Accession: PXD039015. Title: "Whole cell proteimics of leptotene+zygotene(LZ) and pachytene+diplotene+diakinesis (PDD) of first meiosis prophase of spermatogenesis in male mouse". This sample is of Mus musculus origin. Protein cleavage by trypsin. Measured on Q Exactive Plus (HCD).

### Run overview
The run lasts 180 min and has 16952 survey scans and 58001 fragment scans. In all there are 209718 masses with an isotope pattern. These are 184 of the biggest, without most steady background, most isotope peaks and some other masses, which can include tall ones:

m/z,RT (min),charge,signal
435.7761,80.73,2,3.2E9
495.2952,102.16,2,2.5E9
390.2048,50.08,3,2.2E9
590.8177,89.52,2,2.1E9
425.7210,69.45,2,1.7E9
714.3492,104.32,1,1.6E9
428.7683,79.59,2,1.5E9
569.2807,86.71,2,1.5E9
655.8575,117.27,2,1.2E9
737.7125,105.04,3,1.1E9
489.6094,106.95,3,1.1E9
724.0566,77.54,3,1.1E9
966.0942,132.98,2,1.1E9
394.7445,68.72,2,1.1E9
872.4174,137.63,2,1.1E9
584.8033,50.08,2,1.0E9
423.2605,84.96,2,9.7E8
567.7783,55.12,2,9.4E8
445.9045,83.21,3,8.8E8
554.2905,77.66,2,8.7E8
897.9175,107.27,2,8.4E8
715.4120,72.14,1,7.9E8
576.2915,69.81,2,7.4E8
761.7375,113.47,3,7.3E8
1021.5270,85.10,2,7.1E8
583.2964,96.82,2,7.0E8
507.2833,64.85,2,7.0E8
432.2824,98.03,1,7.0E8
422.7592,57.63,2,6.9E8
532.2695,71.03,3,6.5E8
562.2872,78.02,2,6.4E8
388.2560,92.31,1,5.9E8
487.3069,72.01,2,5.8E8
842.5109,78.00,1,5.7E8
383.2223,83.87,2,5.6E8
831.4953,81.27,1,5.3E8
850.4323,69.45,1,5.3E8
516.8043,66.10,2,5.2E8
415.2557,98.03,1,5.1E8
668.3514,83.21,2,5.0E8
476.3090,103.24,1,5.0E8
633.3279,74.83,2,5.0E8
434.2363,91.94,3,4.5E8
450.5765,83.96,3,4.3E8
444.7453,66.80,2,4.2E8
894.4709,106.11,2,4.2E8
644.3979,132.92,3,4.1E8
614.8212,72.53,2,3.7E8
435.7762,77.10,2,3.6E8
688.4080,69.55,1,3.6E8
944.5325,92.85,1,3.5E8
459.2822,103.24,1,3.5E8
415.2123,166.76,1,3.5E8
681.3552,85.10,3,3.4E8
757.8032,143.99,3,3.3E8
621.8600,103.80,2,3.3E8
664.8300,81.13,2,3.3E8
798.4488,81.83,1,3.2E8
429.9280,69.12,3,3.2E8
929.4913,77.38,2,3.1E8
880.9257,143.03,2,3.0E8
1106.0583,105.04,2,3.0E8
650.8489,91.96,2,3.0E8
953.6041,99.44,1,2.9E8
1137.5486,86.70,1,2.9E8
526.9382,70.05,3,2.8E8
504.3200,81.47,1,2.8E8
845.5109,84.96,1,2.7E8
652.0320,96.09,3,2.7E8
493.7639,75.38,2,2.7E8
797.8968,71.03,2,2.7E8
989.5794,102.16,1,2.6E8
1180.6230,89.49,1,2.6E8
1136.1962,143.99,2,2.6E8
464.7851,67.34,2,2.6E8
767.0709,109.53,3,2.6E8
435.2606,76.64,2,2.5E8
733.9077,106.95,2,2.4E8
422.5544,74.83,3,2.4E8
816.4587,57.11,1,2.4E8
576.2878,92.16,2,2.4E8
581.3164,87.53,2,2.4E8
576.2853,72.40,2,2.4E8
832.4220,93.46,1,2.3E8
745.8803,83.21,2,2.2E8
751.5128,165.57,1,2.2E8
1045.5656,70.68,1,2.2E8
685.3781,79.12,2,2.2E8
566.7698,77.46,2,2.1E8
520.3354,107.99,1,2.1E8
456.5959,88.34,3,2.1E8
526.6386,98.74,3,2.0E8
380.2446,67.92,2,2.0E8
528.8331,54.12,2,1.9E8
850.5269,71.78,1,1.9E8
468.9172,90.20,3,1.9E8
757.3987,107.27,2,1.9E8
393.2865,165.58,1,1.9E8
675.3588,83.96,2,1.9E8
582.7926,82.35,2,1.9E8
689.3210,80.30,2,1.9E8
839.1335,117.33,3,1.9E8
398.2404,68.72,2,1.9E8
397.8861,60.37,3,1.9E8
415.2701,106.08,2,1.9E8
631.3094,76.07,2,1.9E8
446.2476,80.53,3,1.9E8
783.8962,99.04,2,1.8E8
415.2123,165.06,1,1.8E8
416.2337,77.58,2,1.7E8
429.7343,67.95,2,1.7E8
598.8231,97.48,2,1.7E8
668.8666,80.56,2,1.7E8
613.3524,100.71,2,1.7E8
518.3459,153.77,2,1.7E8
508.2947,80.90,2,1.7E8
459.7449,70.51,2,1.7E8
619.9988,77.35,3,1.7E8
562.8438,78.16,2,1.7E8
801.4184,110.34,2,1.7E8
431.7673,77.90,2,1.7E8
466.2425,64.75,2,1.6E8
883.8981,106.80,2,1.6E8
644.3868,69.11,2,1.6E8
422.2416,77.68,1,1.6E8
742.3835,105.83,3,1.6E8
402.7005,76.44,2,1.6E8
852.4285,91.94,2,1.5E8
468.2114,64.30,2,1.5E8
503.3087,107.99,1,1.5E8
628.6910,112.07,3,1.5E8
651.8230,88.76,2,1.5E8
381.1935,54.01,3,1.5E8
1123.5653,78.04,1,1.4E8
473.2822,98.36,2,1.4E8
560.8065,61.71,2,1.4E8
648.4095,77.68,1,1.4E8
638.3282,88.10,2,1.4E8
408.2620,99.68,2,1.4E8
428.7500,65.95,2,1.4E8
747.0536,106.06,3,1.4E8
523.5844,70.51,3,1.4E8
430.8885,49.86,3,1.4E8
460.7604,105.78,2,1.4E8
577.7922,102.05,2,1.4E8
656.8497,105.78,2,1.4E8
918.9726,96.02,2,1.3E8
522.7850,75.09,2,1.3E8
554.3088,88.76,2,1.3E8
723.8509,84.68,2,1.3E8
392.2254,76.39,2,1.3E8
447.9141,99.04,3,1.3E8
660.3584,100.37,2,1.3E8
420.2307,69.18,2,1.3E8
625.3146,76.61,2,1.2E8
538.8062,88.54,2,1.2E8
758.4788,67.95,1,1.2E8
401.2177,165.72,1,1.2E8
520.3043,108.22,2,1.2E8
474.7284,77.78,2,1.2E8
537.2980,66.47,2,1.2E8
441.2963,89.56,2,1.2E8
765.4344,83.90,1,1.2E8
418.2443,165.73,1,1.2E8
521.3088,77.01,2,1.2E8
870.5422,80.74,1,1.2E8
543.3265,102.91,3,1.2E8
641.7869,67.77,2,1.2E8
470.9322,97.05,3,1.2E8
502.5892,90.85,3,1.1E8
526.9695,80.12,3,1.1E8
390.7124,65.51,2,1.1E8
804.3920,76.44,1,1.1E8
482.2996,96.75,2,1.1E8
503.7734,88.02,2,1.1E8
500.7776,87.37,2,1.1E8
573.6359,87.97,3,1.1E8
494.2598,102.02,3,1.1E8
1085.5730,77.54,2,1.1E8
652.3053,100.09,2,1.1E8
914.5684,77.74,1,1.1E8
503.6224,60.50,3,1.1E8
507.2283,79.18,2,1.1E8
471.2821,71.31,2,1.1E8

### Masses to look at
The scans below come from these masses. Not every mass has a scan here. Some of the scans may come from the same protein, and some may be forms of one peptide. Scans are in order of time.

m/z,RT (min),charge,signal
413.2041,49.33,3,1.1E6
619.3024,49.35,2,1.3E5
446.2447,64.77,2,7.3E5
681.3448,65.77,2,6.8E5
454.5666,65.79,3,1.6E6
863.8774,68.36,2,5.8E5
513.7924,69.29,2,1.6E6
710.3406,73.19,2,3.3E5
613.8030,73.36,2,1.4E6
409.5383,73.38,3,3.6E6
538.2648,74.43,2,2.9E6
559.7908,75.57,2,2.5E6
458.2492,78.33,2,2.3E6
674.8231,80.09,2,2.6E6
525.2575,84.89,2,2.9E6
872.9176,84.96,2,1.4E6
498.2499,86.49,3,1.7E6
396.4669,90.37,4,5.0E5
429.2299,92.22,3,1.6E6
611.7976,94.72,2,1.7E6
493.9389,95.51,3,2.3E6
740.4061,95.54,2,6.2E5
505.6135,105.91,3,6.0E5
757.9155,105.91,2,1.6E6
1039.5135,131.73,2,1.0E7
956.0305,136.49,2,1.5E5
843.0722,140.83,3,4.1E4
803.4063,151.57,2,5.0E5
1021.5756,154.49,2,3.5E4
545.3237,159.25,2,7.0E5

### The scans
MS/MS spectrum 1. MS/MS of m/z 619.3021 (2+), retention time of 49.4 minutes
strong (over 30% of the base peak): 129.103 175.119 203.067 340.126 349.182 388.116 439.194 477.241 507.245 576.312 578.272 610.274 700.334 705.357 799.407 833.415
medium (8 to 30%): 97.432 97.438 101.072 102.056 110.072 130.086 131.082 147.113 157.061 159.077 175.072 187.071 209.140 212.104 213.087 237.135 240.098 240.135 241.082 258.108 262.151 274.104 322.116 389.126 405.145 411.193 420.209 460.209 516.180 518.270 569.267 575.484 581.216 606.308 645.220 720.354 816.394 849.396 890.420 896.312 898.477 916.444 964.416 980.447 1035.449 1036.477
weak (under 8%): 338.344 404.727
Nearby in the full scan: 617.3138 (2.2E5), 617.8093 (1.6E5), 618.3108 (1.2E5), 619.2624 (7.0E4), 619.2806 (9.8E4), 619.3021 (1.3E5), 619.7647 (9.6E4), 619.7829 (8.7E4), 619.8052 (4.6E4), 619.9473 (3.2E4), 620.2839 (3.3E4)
Fragment annotation:
102.06  immonium E
110.07  immonium H
175.07  a2
175.12  y1
203.07  b2
322.12  b3-H2O
340.13  b3
439.19  b4
518.27  y10++
700.33  y7
799.41  y8
898.48  y9
Interpretation: SDHVVGAGNPER
Assignment confidence: 90%
Alternative assignments: none
Probably co-isolated: QEM(ox)QEVQSSR, 2+, precursor 619.28. Ions: b2 258.11, y2 262.15, y3 349.18, b3 405.15, y4 477.24, y5 576.31, y6 705.36, y7 833.42, y8 980.45

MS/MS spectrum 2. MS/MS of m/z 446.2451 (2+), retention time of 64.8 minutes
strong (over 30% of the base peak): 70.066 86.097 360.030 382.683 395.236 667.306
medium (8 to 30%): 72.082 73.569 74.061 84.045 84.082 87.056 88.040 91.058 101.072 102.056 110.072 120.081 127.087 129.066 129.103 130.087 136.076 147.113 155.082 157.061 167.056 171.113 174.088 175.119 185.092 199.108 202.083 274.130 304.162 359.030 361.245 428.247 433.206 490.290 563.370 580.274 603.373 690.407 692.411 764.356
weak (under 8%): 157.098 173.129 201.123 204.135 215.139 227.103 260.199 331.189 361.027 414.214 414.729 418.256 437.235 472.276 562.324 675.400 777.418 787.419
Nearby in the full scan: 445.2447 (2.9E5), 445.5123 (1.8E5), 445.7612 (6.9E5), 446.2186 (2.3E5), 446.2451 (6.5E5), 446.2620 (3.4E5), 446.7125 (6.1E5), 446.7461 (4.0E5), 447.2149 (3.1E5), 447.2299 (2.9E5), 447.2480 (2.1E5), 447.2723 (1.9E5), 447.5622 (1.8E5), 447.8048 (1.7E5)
Fragment annotation:
74.06  immonium T
84.05  immonium E-H2O
84.08  immonium K-NH3
86.10  immonium L/I
87.06  a1
102.06  immonium E
129.10  y1-H2O
130.09  y1-NH3
147.11  y1
174.09  a2
202.08  b2
260.20  y2
361.25  y3
437.24  precursor-H2O++
472.28  y4-H2O
490.29  y4
603.37  y5
690.41  y6
Interpretation: NSSIETLK
Assignment confidence: 99%
Alternative assignments: none

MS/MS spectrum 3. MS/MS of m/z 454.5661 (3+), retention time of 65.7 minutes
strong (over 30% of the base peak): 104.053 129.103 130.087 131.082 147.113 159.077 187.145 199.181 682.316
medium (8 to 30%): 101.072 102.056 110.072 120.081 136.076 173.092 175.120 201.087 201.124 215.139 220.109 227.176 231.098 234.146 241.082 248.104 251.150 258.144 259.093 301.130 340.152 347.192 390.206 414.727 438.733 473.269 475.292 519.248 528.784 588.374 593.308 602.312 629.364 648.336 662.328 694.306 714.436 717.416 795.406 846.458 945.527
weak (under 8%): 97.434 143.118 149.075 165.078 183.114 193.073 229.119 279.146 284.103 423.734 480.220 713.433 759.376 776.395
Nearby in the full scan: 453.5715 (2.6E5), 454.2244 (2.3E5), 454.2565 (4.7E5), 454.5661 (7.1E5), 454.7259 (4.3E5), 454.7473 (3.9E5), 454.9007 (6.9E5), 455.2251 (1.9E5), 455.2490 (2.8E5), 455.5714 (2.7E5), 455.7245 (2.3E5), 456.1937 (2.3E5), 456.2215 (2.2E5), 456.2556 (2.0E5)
Fragment annotation:
102.06  immonium E
129.10  y1-H2O
130.09  y1-NH3
131.08  a2
147.11  y1
159.08  b2
258.14  y2-H2O
347.19  y3
414.73  y7-H2O++
423.73  y7++
473.27  y8++
475.29  y4
528.78  y9-H2O++
588.37  y5
593.31  y10-H2O++
602.31  y10++
717.42  y6
846.46  y7
945.53  y8
Interpretation: SAEEVEEIKAEK
Assignment confidence: 99%
Alternative assignments: none

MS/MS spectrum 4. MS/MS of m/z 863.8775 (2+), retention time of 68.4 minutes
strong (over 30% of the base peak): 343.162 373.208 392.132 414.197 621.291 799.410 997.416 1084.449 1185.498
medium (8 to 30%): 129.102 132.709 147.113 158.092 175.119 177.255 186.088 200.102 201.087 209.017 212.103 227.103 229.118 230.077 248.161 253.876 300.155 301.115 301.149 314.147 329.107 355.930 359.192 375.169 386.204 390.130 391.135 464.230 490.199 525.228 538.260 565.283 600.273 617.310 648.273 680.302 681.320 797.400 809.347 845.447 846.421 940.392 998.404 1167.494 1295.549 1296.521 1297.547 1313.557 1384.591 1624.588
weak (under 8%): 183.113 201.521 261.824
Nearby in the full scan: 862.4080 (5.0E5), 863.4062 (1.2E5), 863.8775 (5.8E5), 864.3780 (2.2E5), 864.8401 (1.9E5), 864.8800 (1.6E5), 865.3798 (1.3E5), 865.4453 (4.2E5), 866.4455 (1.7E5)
Fragment annotation:
129.10  y1-H2O
147.11  y1
158.09  int. NA-CO
186.09  int. NA
200.10  int. AQ
229.12  b2
230.08  int. DN
248.16  y2
301.12  int. DNA
301.15  int. AQT
314.15  int. NAQ
343.16  b3
359.19  y3-H2O
386.20  a4
414.20  b4
464.23  y4
525.23  b5-NH3
565.28  y5
648.27  y12-H2O++
680.30  y6
809.35  y7
940.39  y8
997.42  y9
1084.45  y10
1167.49  y11-H2O
1185.50  y11
1295.55  y12-H2O
1296.52  y12-NH3
1313.56  y12
1384.59  y13
Interpretation: LDNAQTSGMEDTSETK
Assignment confidence: 99%
Alternative assignments: none

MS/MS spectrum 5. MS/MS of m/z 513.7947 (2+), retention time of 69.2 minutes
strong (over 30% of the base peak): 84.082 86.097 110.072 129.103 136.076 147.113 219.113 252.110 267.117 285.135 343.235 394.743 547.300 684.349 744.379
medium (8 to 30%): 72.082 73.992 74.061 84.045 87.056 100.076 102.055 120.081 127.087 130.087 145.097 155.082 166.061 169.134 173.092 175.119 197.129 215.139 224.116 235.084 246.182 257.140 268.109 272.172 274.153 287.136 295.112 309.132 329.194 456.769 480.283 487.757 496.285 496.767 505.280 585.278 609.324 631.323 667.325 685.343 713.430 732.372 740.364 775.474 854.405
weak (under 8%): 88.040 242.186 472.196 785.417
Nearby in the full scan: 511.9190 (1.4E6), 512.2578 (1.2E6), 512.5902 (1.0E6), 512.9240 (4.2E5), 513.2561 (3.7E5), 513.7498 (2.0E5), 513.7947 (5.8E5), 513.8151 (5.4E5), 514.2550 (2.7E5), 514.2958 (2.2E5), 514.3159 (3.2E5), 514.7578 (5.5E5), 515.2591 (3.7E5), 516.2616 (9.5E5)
Fragment annotation:
72.08  immonium V
84.08  immonium K-NH3
86.10  immonium L/I
87.06  a1
110.07  immonium H
129.10  y1-H2O
130.09  y1-NH3
136.08  immonium Y
147.11  y1
224.12  a2
235.08  b2-NH3
246.18  y2
252.11  b2
309.13  b3
343.24  y3
456.77  y8++
472.20  b4
505.28  precursor-NH3++
585.28  b5
667.33  b6-NH3
684.35  b6
775.47  y7
Interpretation: NHGYLVPVK
Assignment confidence: 99%
Alternative assignments: none
Probably co-isolated: ATNMEYAVK, 2+, precursor 513.75. Ions: b2 173.09, b3 287.14, y4 480.28, y5 609.32, y6 740.36, y7 854.41

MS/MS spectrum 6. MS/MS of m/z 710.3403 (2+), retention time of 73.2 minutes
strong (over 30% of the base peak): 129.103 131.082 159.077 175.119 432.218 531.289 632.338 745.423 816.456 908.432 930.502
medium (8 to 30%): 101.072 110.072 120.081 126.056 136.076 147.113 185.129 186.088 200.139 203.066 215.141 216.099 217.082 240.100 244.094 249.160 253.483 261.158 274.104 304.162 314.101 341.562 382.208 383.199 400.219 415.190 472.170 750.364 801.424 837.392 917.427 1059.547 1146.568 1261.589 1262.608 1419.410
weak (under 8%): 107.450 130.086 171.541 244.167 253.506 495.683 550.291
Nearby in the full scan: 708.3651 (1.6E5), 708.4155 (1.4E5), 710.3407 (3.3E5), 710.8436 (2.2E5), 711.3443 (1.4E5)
Fragment annotation:
101.07  immonium Q
131.08  a2
159.08  b2
175.12  y1
185.13  int. AL
186.09  int. NA
203.07  int. DS
215.14  int. LT
216.10  int. EN-CO
217.08  int. SE
244.09  int. EN
274.10  b3
304.16  y2
400.22  y7-NH3++
415.19  y3-NH3
432.22  y3
472.17  b5-H2O
531.29  y4
632.34  y5
745.42  y6
816.46  y7
930.50  y8
1059.55  y9
1146.57  y10
1261.59  y11
Interpretation: SADSENALTVQER
Assignment confidence: 99%
Alternative assignments: none

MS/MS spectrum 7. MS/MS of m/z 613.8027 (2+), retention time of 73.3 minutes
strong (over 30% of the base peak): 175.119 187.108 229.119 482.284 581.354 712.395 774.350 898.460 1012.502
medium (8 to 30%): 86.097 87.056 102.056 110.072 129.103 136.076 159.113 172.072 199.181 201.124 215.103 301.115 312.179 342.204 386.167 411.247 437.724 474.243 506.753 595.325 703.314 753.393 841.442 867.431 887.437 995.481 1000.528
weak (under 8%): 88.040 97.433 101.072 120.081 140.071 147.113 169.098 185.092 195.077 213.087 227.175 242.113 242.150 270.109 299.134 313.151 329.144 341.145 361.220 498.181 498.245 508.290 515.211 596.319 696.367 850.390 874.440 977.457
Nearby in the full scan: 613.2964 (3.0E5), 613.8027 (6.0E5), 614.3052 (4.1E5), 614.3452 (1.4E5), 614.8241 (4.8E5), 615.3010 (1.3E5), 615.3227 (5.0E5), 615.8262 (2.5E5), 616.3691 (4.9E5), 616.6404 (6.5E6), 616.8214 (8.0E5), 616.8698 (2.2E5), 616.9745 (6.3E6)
Fragment annotation:
87.06  immonium N
88.04  a1
102.06  immonium E
110.07  immonium H
172.07  int. NG
175.12  y1
187.11  a2
215.10  b2
301.12  int. NGE
312.18  y2
329.14  b3
386.17  b4
411.25  y3
482.28  y4
498.18  b5-NH3
498.25  y9-NH3++
506.75  y9++
515.21  b5
581.35  y5
712.40  y6
841.44  y7
898.46  y8
995.48  y9-NH3
1012.50  y9
Interpretation: DVNGEMVAVHR
Assignment confidence: 99%
Alternative assignments: none

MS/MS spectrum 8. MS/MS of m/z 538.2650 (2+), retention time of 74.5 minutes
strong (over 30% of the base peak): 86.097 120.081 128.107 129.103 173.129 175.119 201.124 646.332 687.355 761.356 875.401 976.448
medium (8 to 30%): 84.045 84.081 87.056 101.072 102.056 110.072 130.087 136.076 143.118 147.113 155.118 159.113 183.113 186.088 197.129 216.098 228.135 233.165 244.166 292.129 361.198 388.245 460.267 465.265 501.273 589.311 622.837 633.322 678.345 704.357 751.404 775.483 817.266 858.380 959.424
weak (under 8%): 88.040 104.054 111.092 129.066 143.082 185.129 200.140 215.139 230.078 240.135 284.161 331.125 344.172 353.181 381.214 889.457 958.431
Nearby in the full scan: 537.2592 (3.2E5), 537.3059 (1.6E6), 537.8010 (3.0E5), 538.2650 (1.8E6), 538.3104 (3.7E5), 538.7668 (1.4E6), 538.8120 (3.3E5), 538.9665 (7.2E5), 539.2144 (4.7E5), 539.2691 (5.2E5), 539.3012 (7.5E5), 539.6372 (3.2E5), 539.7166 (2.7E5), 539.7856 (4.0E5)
Fragment annotation:
84.05  immonium E-H2O
87.06  immonium N
88.04  immonium D
102.06  immonium E
173.13  a2
175.12  y1
183.11  b2-H2O
201.12  b2
216.10  int. TN
230.08  int. ND
331.13  int. TND
344.17  y2-NH3
361.20  y2
460.27  y3
589.31  y4
646.33  y5
761.36  y6
858.38  y7-NH3
875.40  y7
958.43  y8-H2O
959.42  y8-NH3
976.45  y8
Interpretation: VTNDGEVWR
Assignment confidence: 99%
Alternative assignments: none

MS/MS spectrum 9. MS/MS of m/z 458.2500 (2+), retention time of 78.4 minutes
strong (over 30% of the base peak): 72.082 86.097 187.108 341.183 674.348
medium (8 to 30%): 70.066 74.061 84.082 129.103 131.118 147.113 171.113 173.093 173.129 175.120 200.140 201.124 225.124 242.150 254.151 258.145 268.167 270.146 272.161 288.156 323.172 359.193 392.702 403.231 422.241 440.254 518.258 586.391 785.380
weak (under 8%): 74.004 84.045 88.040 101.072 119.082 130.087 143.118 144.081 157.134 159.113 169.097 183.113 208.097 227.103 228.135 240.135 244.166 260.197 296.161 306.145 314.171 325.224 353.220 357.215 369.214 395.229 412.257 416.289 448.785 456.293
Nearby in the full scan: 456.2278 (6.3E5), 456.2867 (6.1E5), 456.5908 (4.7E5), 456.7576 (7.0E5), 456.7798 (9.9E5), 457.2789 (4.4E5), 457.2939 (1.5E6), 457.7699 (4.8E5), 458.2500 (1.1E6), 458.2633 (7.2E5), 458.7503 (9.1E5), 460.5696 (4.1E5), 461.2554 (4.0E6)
Fragment annotation:
72.08  immonium V
84.05  immonium Q-NH3
86.10  immonium L/I
88.04  immonium D
101.07  immonium Q
175.12  y1
225.12  b2-NH3
242.15  b2
392.70  y7-H2O++
403.23  y3
518.26  y4
674.35  y6
785.38  y7-NH3
Interpretation: LQGVDLDR
Assignment confidence: 99%
Alternative assignments: none

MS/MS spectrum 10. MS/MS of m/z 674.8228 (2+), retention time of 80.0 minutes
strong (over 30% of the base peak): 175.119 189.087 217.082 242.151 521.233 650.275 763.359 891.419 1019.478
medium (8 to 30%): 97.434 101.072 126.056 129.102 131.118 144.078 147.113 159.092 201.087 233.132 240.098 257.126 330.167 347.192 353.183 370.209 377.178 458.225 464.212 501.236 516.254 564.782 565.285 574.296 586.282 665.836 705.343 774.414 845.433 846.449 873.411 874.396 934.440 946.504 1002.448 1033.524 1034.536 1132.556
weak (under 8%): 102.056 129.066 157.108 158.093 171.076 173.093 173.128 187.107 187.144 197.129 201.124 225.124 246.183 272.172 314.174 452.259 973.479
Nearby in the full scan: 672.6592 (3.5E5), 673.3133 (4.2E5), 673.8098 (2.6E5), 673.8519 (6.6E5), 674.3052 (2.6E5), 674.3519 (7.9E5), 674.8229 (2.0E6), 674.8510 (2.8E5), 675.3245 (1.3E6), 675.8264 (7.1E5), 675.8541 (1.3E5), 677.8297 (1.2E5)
Fragment annotation:
101.07  immonium Q
102.06  immonium E
157.11  y1-H2O
158.09  y1-NH3
175.12  y1
189.09  a2
217.08  b2
242.15  int. LQ
257.13  int. QQ
330.17  b3
370.21  int. LQQ
377.18  y3
458.23  b4
464.21  y4
501.24  y9-H2O++
521.23  y5
586.28  b5
650.28  y6
763.36  y7
873.41  y8-H2O
874.40  y8-NH3
891.42  y8
1002.45  y9-NH3
1019.48  y9
1132.56  y10
Interpretation: SELQQLEGSSDR
Assignment confidence: 99%
Alternative assignments: none
Probably co-isolated: EALSTATVQAAER, 2+, precursor 673.85. Ions: b2 201.09, b3 314.17, y5 574.30, y7 774.41, y9 946.50, y10 1033.52

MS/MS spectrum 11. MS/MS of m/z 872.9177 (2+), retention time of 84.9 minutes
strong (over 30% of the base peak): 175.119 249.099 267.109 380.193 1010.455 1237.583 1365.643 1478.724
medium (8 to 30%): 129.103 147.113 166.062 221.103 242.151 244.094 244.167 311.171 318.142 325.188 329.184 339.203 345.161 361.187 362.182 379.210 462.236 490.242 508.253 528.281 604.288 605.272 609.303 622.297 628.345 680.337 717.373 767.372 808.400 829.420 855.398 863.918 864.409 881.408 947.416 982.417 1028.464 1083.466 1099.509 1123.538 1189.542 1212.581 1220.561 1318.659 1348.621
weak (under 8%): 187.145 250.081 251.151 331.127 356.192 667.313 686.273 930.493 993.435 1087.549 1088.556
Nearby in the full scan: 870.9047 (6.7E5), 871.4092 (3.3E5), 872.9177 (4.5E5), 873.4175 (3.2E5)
Fragment annotation:
175.12  y1
242.15  int. LQ
244.09  int. EN
249.10  b2-H2O
251.15  int. HL
267.11  b2
331.13  int. ENS
356.19  int. LQN
361.19  y3
362.18  b3-H2O
379.21  int. HLQ
380.19  b3
462.24  y4
490.24  b4-H2O
508.25  b4
604.29  b5-H2O
605.27  b5-NH3
609.30  y5
622.30  b5
680.34  y6
717.37  b6-H2O
767.37  y7
808.40  y14++
863.92  precursor-H2O++
881.41  y8
993.44  y9-NH3
1010.46  y9
1123.54  y10
1220.56  y11-NH3
1237.58  y11
1348.62  y12-NH3
1365.64  y12
1478.72  y13
Interpretation: EHLQNLENSAFTADR
Assignment confidence: 99%
Alternative assignments: none

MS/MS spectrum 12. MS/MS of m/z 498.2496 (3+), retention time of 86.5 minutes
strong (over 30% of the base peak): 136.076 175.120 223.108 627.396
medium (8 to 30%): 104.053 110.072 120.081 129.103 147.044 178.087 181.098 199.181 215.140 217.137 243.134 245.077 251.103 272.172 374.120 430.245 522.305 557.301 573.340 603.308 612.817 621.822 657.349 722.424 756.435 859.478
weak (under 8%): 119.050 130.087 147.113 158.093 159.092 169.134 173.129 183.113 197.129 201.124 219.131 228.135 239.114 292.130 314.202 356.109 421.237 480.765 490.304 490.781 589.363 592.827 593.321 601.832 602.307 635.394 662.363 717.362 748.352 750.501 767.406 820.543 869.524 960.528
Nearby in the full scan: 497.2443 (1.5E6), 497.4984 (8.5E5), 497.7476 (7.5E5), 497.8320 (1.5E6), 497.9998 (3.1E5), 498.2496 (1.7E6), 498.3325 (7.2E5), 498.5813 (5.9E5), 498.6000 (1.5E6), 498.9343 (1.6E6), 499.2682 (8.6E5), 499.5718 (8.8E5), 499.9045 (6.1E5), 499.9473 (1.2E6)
Fragment annotation:
136.08  immonium Y
158.09  y1-NH3
175.12  y1
215.14  int. EL-CO
223.11  a2
243.13  int. EL
245.08  int. ED
251.10  b2
314.20  y5++
356.11  int. EDE-H2O
374.12  int. EDE
490.78  y8-H2O++
557.30  y9++
612.82  y10-H2O++
621.82  y10++
627.40  y5
756.44  y6
869.52  y7
Interpretation: SYEDELEPLKNR
Assignment confidence: 99%
Alternative assignments: none
Probably co-isolated: YQEITHSIYLAR, 3+, precursor 498.60. Ions: b2 292.13, y4 522.31, y5 635.39, y6 722.42, y7 859.48, y8 960.53

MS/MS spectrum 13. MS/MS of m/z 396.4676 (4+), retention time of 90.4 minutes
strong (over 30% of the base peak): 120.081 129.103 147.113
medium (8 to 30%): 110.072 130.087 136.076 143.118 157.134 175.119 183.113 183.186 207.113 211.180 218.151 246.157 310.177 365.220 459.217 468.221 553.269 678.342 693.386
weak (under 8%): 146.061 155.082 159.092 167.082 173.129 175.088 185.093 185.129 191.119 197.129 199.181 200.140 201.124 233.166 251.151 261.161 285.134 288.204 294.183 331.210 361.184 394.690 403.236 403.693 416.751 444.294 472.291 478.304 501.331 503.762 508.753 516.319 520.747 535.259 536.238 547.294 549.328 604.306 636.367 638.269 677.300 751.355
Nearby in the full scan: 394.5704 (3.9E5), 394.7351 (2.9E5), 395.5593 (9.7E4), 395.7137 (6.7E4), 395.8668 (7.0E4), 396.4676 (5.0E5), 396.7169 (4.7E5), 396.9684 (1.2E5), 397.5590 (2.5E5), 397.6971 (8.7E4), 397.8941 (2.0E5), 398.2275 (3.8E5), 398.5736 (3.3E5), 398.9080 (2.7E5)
Fragment annotation:
110.07  immonium H
120.08  immonium F
129.10  y1-H2O
130.09  y1-NH3
147.11  y1
157.13  int. AL-CO
167.08  int. PS-H2O
173.13  a2
183.11  y3++
185.09  int. PS
185.13  int. AL
200.14  y2-H2O
201.12  b2
218.15  y2
233.17  int. LF-CO
261.16  int. LF
285.13  int. HF
365.22  y3
403.24  int. ALFA
416.75  y8++
459.22  b8-H2O++
468.22  b8++
478.30  y4
508.75  b9-H2O++
751.36  b6
Interpretation: LSEHFHPSVALFAK
Assignment confidence: 99%
Alternative assignments: none

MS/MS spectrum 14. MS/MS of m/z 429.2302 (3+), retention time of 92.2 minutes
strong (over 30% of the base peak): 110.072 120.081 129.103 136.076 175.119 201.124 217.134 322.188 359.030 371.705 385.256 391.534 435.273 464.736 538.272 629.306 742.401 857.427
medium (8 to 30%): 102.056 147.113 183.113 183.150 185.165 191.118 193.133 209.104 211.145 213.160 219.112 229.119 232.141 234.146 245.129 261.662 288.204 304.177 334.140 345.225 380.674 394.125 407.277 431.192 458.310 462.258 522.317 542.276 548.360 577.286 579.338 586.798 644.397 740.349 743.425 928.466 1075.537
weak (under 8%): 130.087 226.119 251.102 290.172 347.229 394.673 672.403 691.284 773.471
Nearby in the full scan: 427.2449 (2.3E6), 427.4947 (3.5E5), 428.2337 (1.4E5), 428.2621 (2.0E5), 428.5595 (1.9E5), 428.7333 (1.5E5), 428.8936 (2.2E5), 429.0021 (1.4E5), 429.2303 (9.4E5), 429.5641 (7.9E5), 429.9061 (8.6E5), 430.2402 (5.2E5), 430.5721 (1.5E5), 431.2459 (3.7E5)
Fragment annotation:
110.07  immonium H
120.08  immonium F
136.08  immonium Y
175.12  y1
183.15  a2
191.12  int. FA-CO
193.13  y3++
211.15  b2
217.13  int. PF-CO
219.11  int. FA
245.13  int. PF
261.66  y4++
288.20  y2
290.17  y5++
334.14  int. FAD
371.71  y6++
385.26  y3
391.53  y10+++
431.19  int. PFAD
464.74  y8++
522.32  y4
538.27  y9++
579.34  y5
586.80  y10++
742.40  y6
857.43  y7
928.47  y8
1075.54  y9
Interpretation: LPFADYGHPLR
Assignment confidence: 99%
Alternative assignments: none

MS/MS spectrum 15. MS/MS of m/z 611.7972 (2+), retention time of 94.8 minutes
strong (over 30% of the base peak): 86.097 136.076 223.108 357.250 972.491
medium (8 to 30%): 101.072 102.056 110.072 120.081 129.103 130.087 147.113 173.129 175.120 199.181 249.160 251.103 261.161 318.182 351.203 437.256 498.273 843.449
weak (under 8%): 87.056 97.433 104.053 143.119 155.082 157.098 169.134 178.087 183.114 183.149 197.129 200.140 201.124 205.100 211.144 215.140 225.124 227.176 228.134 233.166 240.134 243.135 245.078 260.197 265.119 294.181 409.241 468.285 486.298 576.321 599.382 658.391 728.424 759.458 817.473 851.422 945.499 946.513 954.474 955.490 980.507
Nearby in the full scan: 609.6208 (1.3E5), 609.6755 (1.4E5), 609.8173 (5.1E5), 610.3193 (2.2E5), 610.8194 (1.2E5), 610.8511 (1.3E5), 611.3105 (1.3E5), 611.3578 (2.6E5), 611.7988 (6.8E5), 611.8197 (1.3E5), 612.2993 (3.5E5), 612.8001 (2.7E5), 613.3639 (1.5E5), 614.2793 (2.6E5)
Against scan 12, the neutral mass is about 270.15 Da lighter. Recurring here: scan 12's b2. Shifted by that mass: scan 12's y5 to 357.25 (y3 here), y6 to 486.30 (y4 here), y7 to 599.38 (y5 here).
Fragment annotation:
86.10  immonium L/I
102.06  immonium E
129.10  y1-H2O
130.09  y1-NH3
136.08  immonium Y
147.11  y1
183.15  int. PL-CO
211.14  int. PL
215.14  int. EL-CO
223.11  a2
225.12  int. EL-H2O
243.14  int. EL
245.08  int. ED
251.10  b2
260.20  y2
357.25  y3
468.29  y4-H2O
486.30  y4
599.38  y5
728.42  y6
843.45  y7
954.47  y8-H2O
972.49  y8
Interpretation: SYEDELEPLK
Assignment confidence: 99%
Alternative assignments: none

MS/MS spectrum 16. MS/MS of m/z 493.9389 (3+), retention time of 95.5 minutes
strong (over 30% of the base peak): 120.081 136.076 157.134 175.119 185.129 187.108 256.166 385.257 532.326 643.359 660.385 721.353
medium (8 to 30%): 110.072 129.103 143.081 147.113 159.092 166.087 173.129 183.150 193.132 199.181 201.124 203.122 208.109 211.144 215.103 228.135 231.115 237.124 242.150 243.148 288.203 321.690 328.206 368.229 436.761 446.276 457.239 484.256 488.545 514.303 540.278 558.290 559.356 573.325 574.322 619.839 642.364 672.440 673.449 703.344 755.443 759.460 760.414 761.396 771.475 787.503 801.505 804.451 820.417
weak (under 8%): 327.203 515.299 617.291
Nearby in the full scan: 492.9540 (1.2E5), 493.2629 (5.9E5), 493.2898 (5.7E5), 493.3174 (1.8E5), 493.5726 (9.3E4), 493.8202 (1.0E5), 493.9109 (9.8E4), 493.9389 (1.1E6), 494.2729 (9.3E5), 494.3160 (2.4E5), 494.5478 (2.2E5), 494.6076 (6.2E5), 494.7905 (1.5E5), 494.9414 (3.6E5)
Fragment annotation:
120.08  immonium F
136.08  immonium Y
175.12  y1
183.15  int. PL-CO
187.11  int. VD-CO
193.13  y3++
211.14  int. PL
215.10  int. VD
228.14  int. VQ
243.15  b2
288.20  y2
368.23  y3-NH3
385.26  y3
457.24  b4
515.30  y4-NH3
532.33  y4
540.28  b5-H2O
558.29  b5
643.36  y5-NH3
660.39  y5
703.34  b6-H2O
721.35  b6
759.46  y6
820.42  b7
Interpretation: NKVDTYVQFPLR
Assignment confidence: 99%
Alternative assignments: none

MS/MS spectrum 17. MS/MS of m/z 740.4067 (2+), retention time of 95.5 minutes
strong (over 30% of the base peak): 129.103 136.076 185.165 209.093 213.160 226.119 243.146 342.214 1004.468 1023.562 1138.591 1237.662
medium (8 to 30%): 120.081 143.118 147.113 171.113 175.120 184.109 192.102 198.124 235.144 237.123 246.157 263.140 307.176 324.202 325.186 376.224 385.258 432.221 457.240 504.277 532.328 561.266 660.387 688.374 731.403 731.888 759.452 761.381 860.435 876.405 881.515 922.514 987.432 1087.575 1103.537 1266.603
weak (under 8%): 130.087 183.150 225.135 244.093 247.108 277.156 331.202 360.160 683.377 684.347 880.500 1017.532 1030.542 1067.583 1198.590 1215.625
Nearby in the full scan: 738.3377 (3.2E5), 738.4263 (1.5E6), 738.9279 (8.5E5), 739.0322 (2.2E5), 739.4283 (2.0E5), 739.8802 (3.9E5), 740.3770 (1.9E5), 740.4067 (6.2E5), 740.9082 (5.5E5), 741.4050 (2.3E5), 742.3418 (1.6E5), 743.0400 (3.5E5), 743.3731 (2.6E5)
Same neutral mass as scan 16, at another charge and at about the same time. Recurring here: scan 16's b2, b4, y1, y3, y4, y5 and y6.
Fragment annotation:
120.08  immonium F
136.08  immonium Y
175.12  y1
225.14  b2-H2O
226.12  b2-NH3
235.14  int. YV-CO
243.15  b2
263.14  int. YV
324.20  b3-H2O
325.19  b3-NH3
342.21  b3
385.26  y3
457.24  b4
532.33  y4
660.39  y5
683.38  y11++
731.40  precursor-H2O++
731.89  precursor-NH3++
759.45  y6
922.51  y7
1023.56  y8
1138.59  y9
1237.66  y10
Interpretation: NKVDTYVQFPLR
Assignment confidence: 99%
Alternative assignments: none

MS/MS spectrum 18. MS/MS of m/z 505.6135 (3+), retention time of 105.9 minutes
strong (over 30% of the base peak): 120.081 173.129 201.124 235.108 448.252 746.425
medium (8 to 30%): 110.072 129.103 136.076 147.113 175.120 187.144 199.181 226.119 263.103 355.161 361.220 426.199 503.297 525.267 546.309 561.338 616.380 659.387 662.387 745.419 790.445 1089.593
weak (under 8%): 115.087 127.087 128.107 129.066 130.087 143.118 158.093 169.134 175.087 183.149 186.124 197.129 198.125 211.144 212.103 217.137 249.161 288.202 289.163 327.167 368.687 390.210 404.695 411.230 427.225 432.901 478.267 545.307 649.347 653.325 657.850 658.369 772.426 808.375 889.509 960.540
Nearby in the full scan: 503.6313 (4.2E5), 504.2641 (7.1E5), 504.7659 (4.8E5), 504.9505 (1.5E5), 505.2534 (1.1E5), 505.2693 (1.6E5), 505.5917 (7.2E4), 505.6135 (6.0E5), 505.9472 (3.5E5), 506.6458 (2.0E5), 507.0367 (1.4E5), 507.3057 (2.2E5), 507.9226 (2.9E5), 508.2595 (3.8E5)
Fragment annotation:
158.09  y1-NH3
173.13  a2
175.12  y1
201.12  b2
355.16  int. PQE
361.22  y3
426.20  int. PQEA
448.25  y4
525.27  int. PQEAV
561.34  y5
649.35  y12-NH3++
653.33  int. PQEAVQ
657.85  y12++
662.39  y6
772.43  y7-H2O
790.45  y7
889.51  y8
960.54  y9
1089.59  y10
Interpretation: SIPQEAVQTLSSVR
Assignment confidence: 99%
Alternative assignments: none

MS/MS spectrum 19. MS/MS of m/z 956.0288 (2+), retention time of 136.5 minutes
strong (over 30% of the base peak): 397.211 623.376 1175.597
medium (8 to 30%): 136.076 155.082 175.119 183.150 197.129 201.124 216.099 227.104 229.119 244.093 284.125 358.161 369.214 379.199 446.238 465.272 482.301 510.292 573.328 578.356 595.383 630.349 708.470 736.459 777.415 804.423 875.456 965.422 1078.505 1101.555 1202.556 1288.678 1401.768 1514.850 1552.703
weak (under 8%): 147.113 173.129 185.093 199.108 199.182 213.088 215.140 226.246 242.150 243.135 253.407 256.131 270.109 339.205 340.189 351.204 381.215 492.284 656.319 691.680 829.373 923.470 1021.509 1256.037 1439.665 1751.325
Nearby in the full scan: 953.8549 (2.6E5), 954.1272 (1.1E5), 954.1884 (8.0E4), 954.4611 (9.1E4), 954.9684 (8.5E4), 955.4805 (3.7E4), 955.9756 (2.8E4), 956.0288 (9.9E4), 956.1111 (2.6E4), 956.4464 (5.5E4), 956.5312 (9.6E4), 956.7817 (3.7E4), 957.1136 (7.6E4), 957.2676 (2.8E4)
Fragment annotation:
147.11  y1
155.08  b2
173.13  int. IS-CO
185.09  int. PS
199.11  int. PE-CO
201.12  int. IS
215.14  int. EI-CO
227.10  int. PE
243.14  int. EI
256.13  a3
284.13  b3
340.19  int. PEI
369.21  a4
379.20  b4-H2O
397.21  b4
482.30  a5
492.28  b5-H2O
510.29  b5
573.33  y5
595.38  a6
623.38  b6
630.35  y6
708.47  a7
736.46  b7
777.42  y7
1175.60  y11
1288.68  y12
1401.77  y13
1514.85  y14
Interpretation: GPEIILLPSVDFGPEISK
Assignment confidence: 99%
Alternative assignments: none

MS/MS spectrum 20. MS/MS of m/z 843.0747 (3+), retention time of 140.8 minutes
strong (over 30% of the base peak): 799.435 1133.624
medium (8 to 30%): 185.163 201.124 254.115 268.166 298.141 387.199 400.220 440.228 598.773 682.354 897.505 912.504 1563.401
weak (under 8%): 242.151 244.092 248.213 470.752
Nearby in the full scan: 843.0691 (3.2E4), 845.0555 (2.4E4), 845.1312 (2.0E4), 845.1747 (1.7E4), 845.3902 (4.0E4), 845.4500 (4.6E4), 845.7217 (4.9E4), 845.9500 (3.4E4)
Fragment annotation: none made
Interpretation: unassigned

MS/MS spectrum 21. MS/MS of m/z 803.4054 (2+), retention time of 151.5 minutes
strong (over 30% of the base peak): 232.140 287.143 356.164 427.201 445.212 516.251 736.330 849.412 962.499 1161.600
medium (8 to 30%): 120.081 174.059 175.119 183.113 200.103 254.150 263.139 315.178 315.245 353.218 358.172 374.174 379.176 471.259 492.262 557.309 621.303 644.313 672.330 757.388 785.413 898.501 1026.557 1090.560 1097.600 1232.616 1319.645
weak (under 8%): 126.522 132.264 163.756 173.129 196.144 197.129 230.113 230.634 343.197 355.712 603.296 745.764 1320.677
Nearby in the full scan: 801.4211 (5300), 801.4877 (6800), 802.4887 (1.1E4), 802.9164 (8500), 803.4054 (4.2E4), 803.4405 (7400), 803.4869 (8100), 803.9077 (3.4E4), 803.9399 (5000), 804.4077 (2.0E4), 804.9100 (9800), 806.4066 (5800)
Fragment annotation:
174.06  b1
175.12  y1
200.10  int. AQ
230.11  int. SAA
232.14  y2
287.14  b2
315.18  y3-CH4SO
343.20  int. ISAA
356.16  b3-H2O
358.17  int. SAAQ
374.17  b3
379.18  y3
427.20  b4-H2O
445.21  b4
492.26  y4
516.25  b5
603.30  y5-H2O
621.30  y5
644.31  b6
672.33  y6-CH4SO
736.33  y6
757.39  b7
785.41  y7-CH4SO
849.41  y7
898.50  y8-CH4SO
962.50  y8
1026.56  y9-CH4SO
1090.56  y9
1097.60  y10-CH4SO
1161.60  y10
1232.62  y11
1319.65  y12
Interpretation: (ac)-MISAAQLLDELM(ox)GR
Assignment confidence: 99%
Alternative assignments: none

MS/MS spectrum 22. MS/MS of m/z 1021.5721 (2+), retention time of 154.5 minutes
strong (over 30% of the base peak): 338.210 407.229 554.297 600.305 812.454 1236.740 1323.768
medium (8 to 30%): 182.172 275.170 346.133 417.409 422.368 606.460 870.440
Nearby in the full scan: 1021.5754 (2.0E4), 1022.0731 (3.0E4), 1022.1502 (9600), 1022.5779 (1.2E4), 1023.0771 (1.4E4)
Fragment annotation:
275.17  y3
338.21  b3
407.23  b4-H2O
554.30  b5-H2O
600.31  y7
812.45  y9
1236.74  y13
1323.77  y14
Interpretation: (pyro)-QIISFFSPLTILVGPNGAGK
Assignment confidence: 90%
Alternative assignments: none

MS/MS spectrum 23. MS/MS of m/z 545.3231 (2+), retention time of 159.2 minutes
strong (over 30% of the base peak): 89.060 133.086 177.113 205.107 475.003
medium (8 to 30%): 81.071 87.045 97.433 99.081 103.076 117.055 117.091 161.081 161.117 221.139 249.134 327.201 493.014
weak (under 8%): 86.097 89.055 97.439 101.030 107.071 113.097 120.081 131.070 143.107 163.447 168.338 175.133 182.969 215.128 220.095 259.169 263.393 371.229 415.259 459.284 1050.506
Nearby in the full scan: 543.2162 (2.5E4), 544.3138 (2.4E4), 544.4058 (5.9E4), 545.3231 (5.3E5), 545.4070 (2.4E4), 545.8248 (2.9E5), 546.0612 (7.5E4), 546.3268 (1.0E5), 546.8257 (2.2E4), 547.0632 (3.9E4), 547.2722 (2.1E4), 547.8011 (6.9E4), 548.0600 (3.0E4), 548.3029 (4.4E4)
Fragment annotation: none made
Interpretation: unknown

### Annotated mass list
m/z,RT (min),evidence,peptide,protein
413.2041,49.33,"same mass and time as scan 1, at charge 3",SDHVVGAGNPER,Dmrtb1
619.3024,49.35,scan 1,SDHVVGAGNPER,Dmrtb1
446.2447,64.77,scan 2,NSSIETLK,Rad50
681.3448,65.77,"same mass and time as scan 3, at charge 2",SAEEVEEIKAEK,Ppil4
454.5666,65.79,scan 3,SAEEVEEIKAEK,Ppil4
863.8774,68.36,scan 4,LDNAQTSGMEDTSETK,Rsf1
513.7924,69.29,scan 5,NHGYLVPVK,Dmrtb1
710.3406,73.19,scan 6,SADSENALTVQER,Map3k3
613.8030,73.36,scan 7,DVNGEMVAVHR,Rad50
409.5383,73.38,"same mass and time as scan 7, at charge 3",DVNGEMVAVHR,Rad50
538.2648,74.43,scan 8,VTNDGEVWR,Ttc27
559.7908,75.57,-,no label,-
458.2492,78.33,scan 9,LQGVDLDR,Rad50
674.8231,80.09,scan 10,SELQQLEGSSDR,Rad50
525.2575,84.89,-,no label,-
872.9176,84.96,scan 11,EHLQNLENSAFTADR,Usp3
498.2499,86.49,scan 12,SYEDELEPLKNR,Rad50
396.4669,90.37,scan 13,LSEHFHPSVALFAK,Cebpz
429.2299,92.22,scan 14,LPFADYGHPLR,Dmrtb1
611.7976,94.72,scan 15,SYEDELEPLK,Rad50
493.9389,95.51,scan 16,NKVDTYVQFPLR,Usp3
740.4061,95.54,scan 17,NKVDTYVQFPLR,Usp3
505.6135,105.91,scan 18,SIPQEAVQTLSSVR,Ttc27
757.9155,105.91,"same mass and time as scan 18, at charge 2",SIPQEAVQTLSSVR,Ttc27
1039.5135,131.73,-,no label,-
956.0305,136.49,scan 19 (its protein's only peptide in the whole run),GPEIILLPSVDFGPEISK,Msh5 (rests on one peptide)
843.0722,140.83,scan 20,no label,-
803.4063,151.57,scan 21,(ac)-MISAAQLLDELM(ox)GR,Luc7l3
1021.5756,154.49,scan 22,(pyro)-QIISFFSPLTILVGPNGAGK,Rad50
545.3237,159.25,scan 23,no label,-

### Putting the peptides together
- Scans 1, 5 and 14: 3 peptides of Doublesex- and mab-3-related transcription factor B1 (Dmrtb1, A2A9I7). These scans cover residues 12-20, 189-199 and 202-213 of its 359 residues.
- Scans 2, 7, 9, 10, 12, 15 and 22: 7 peptides of DNA repair protein RAD50 (Rad50, P70388). These scans cover residues 23-42, 88-98, 243-254, 462-473, 494-501 and 816-823 of its 1312 residues.
- Scans 8 and 18: 2 peptides of Tetratricopeptide repeat protein 27 (Ttc27, Q8CD92). These scans cover residues 709-717 and 783-796 of its 847 residues.
- Scans 11, 16 and 17: 2 peptides of Ubiquitin carboxyl-terminal hydrolase 3 (Usp3, Q91W36). These scans cover residues 116-130 and 422-433 of its 520 residues.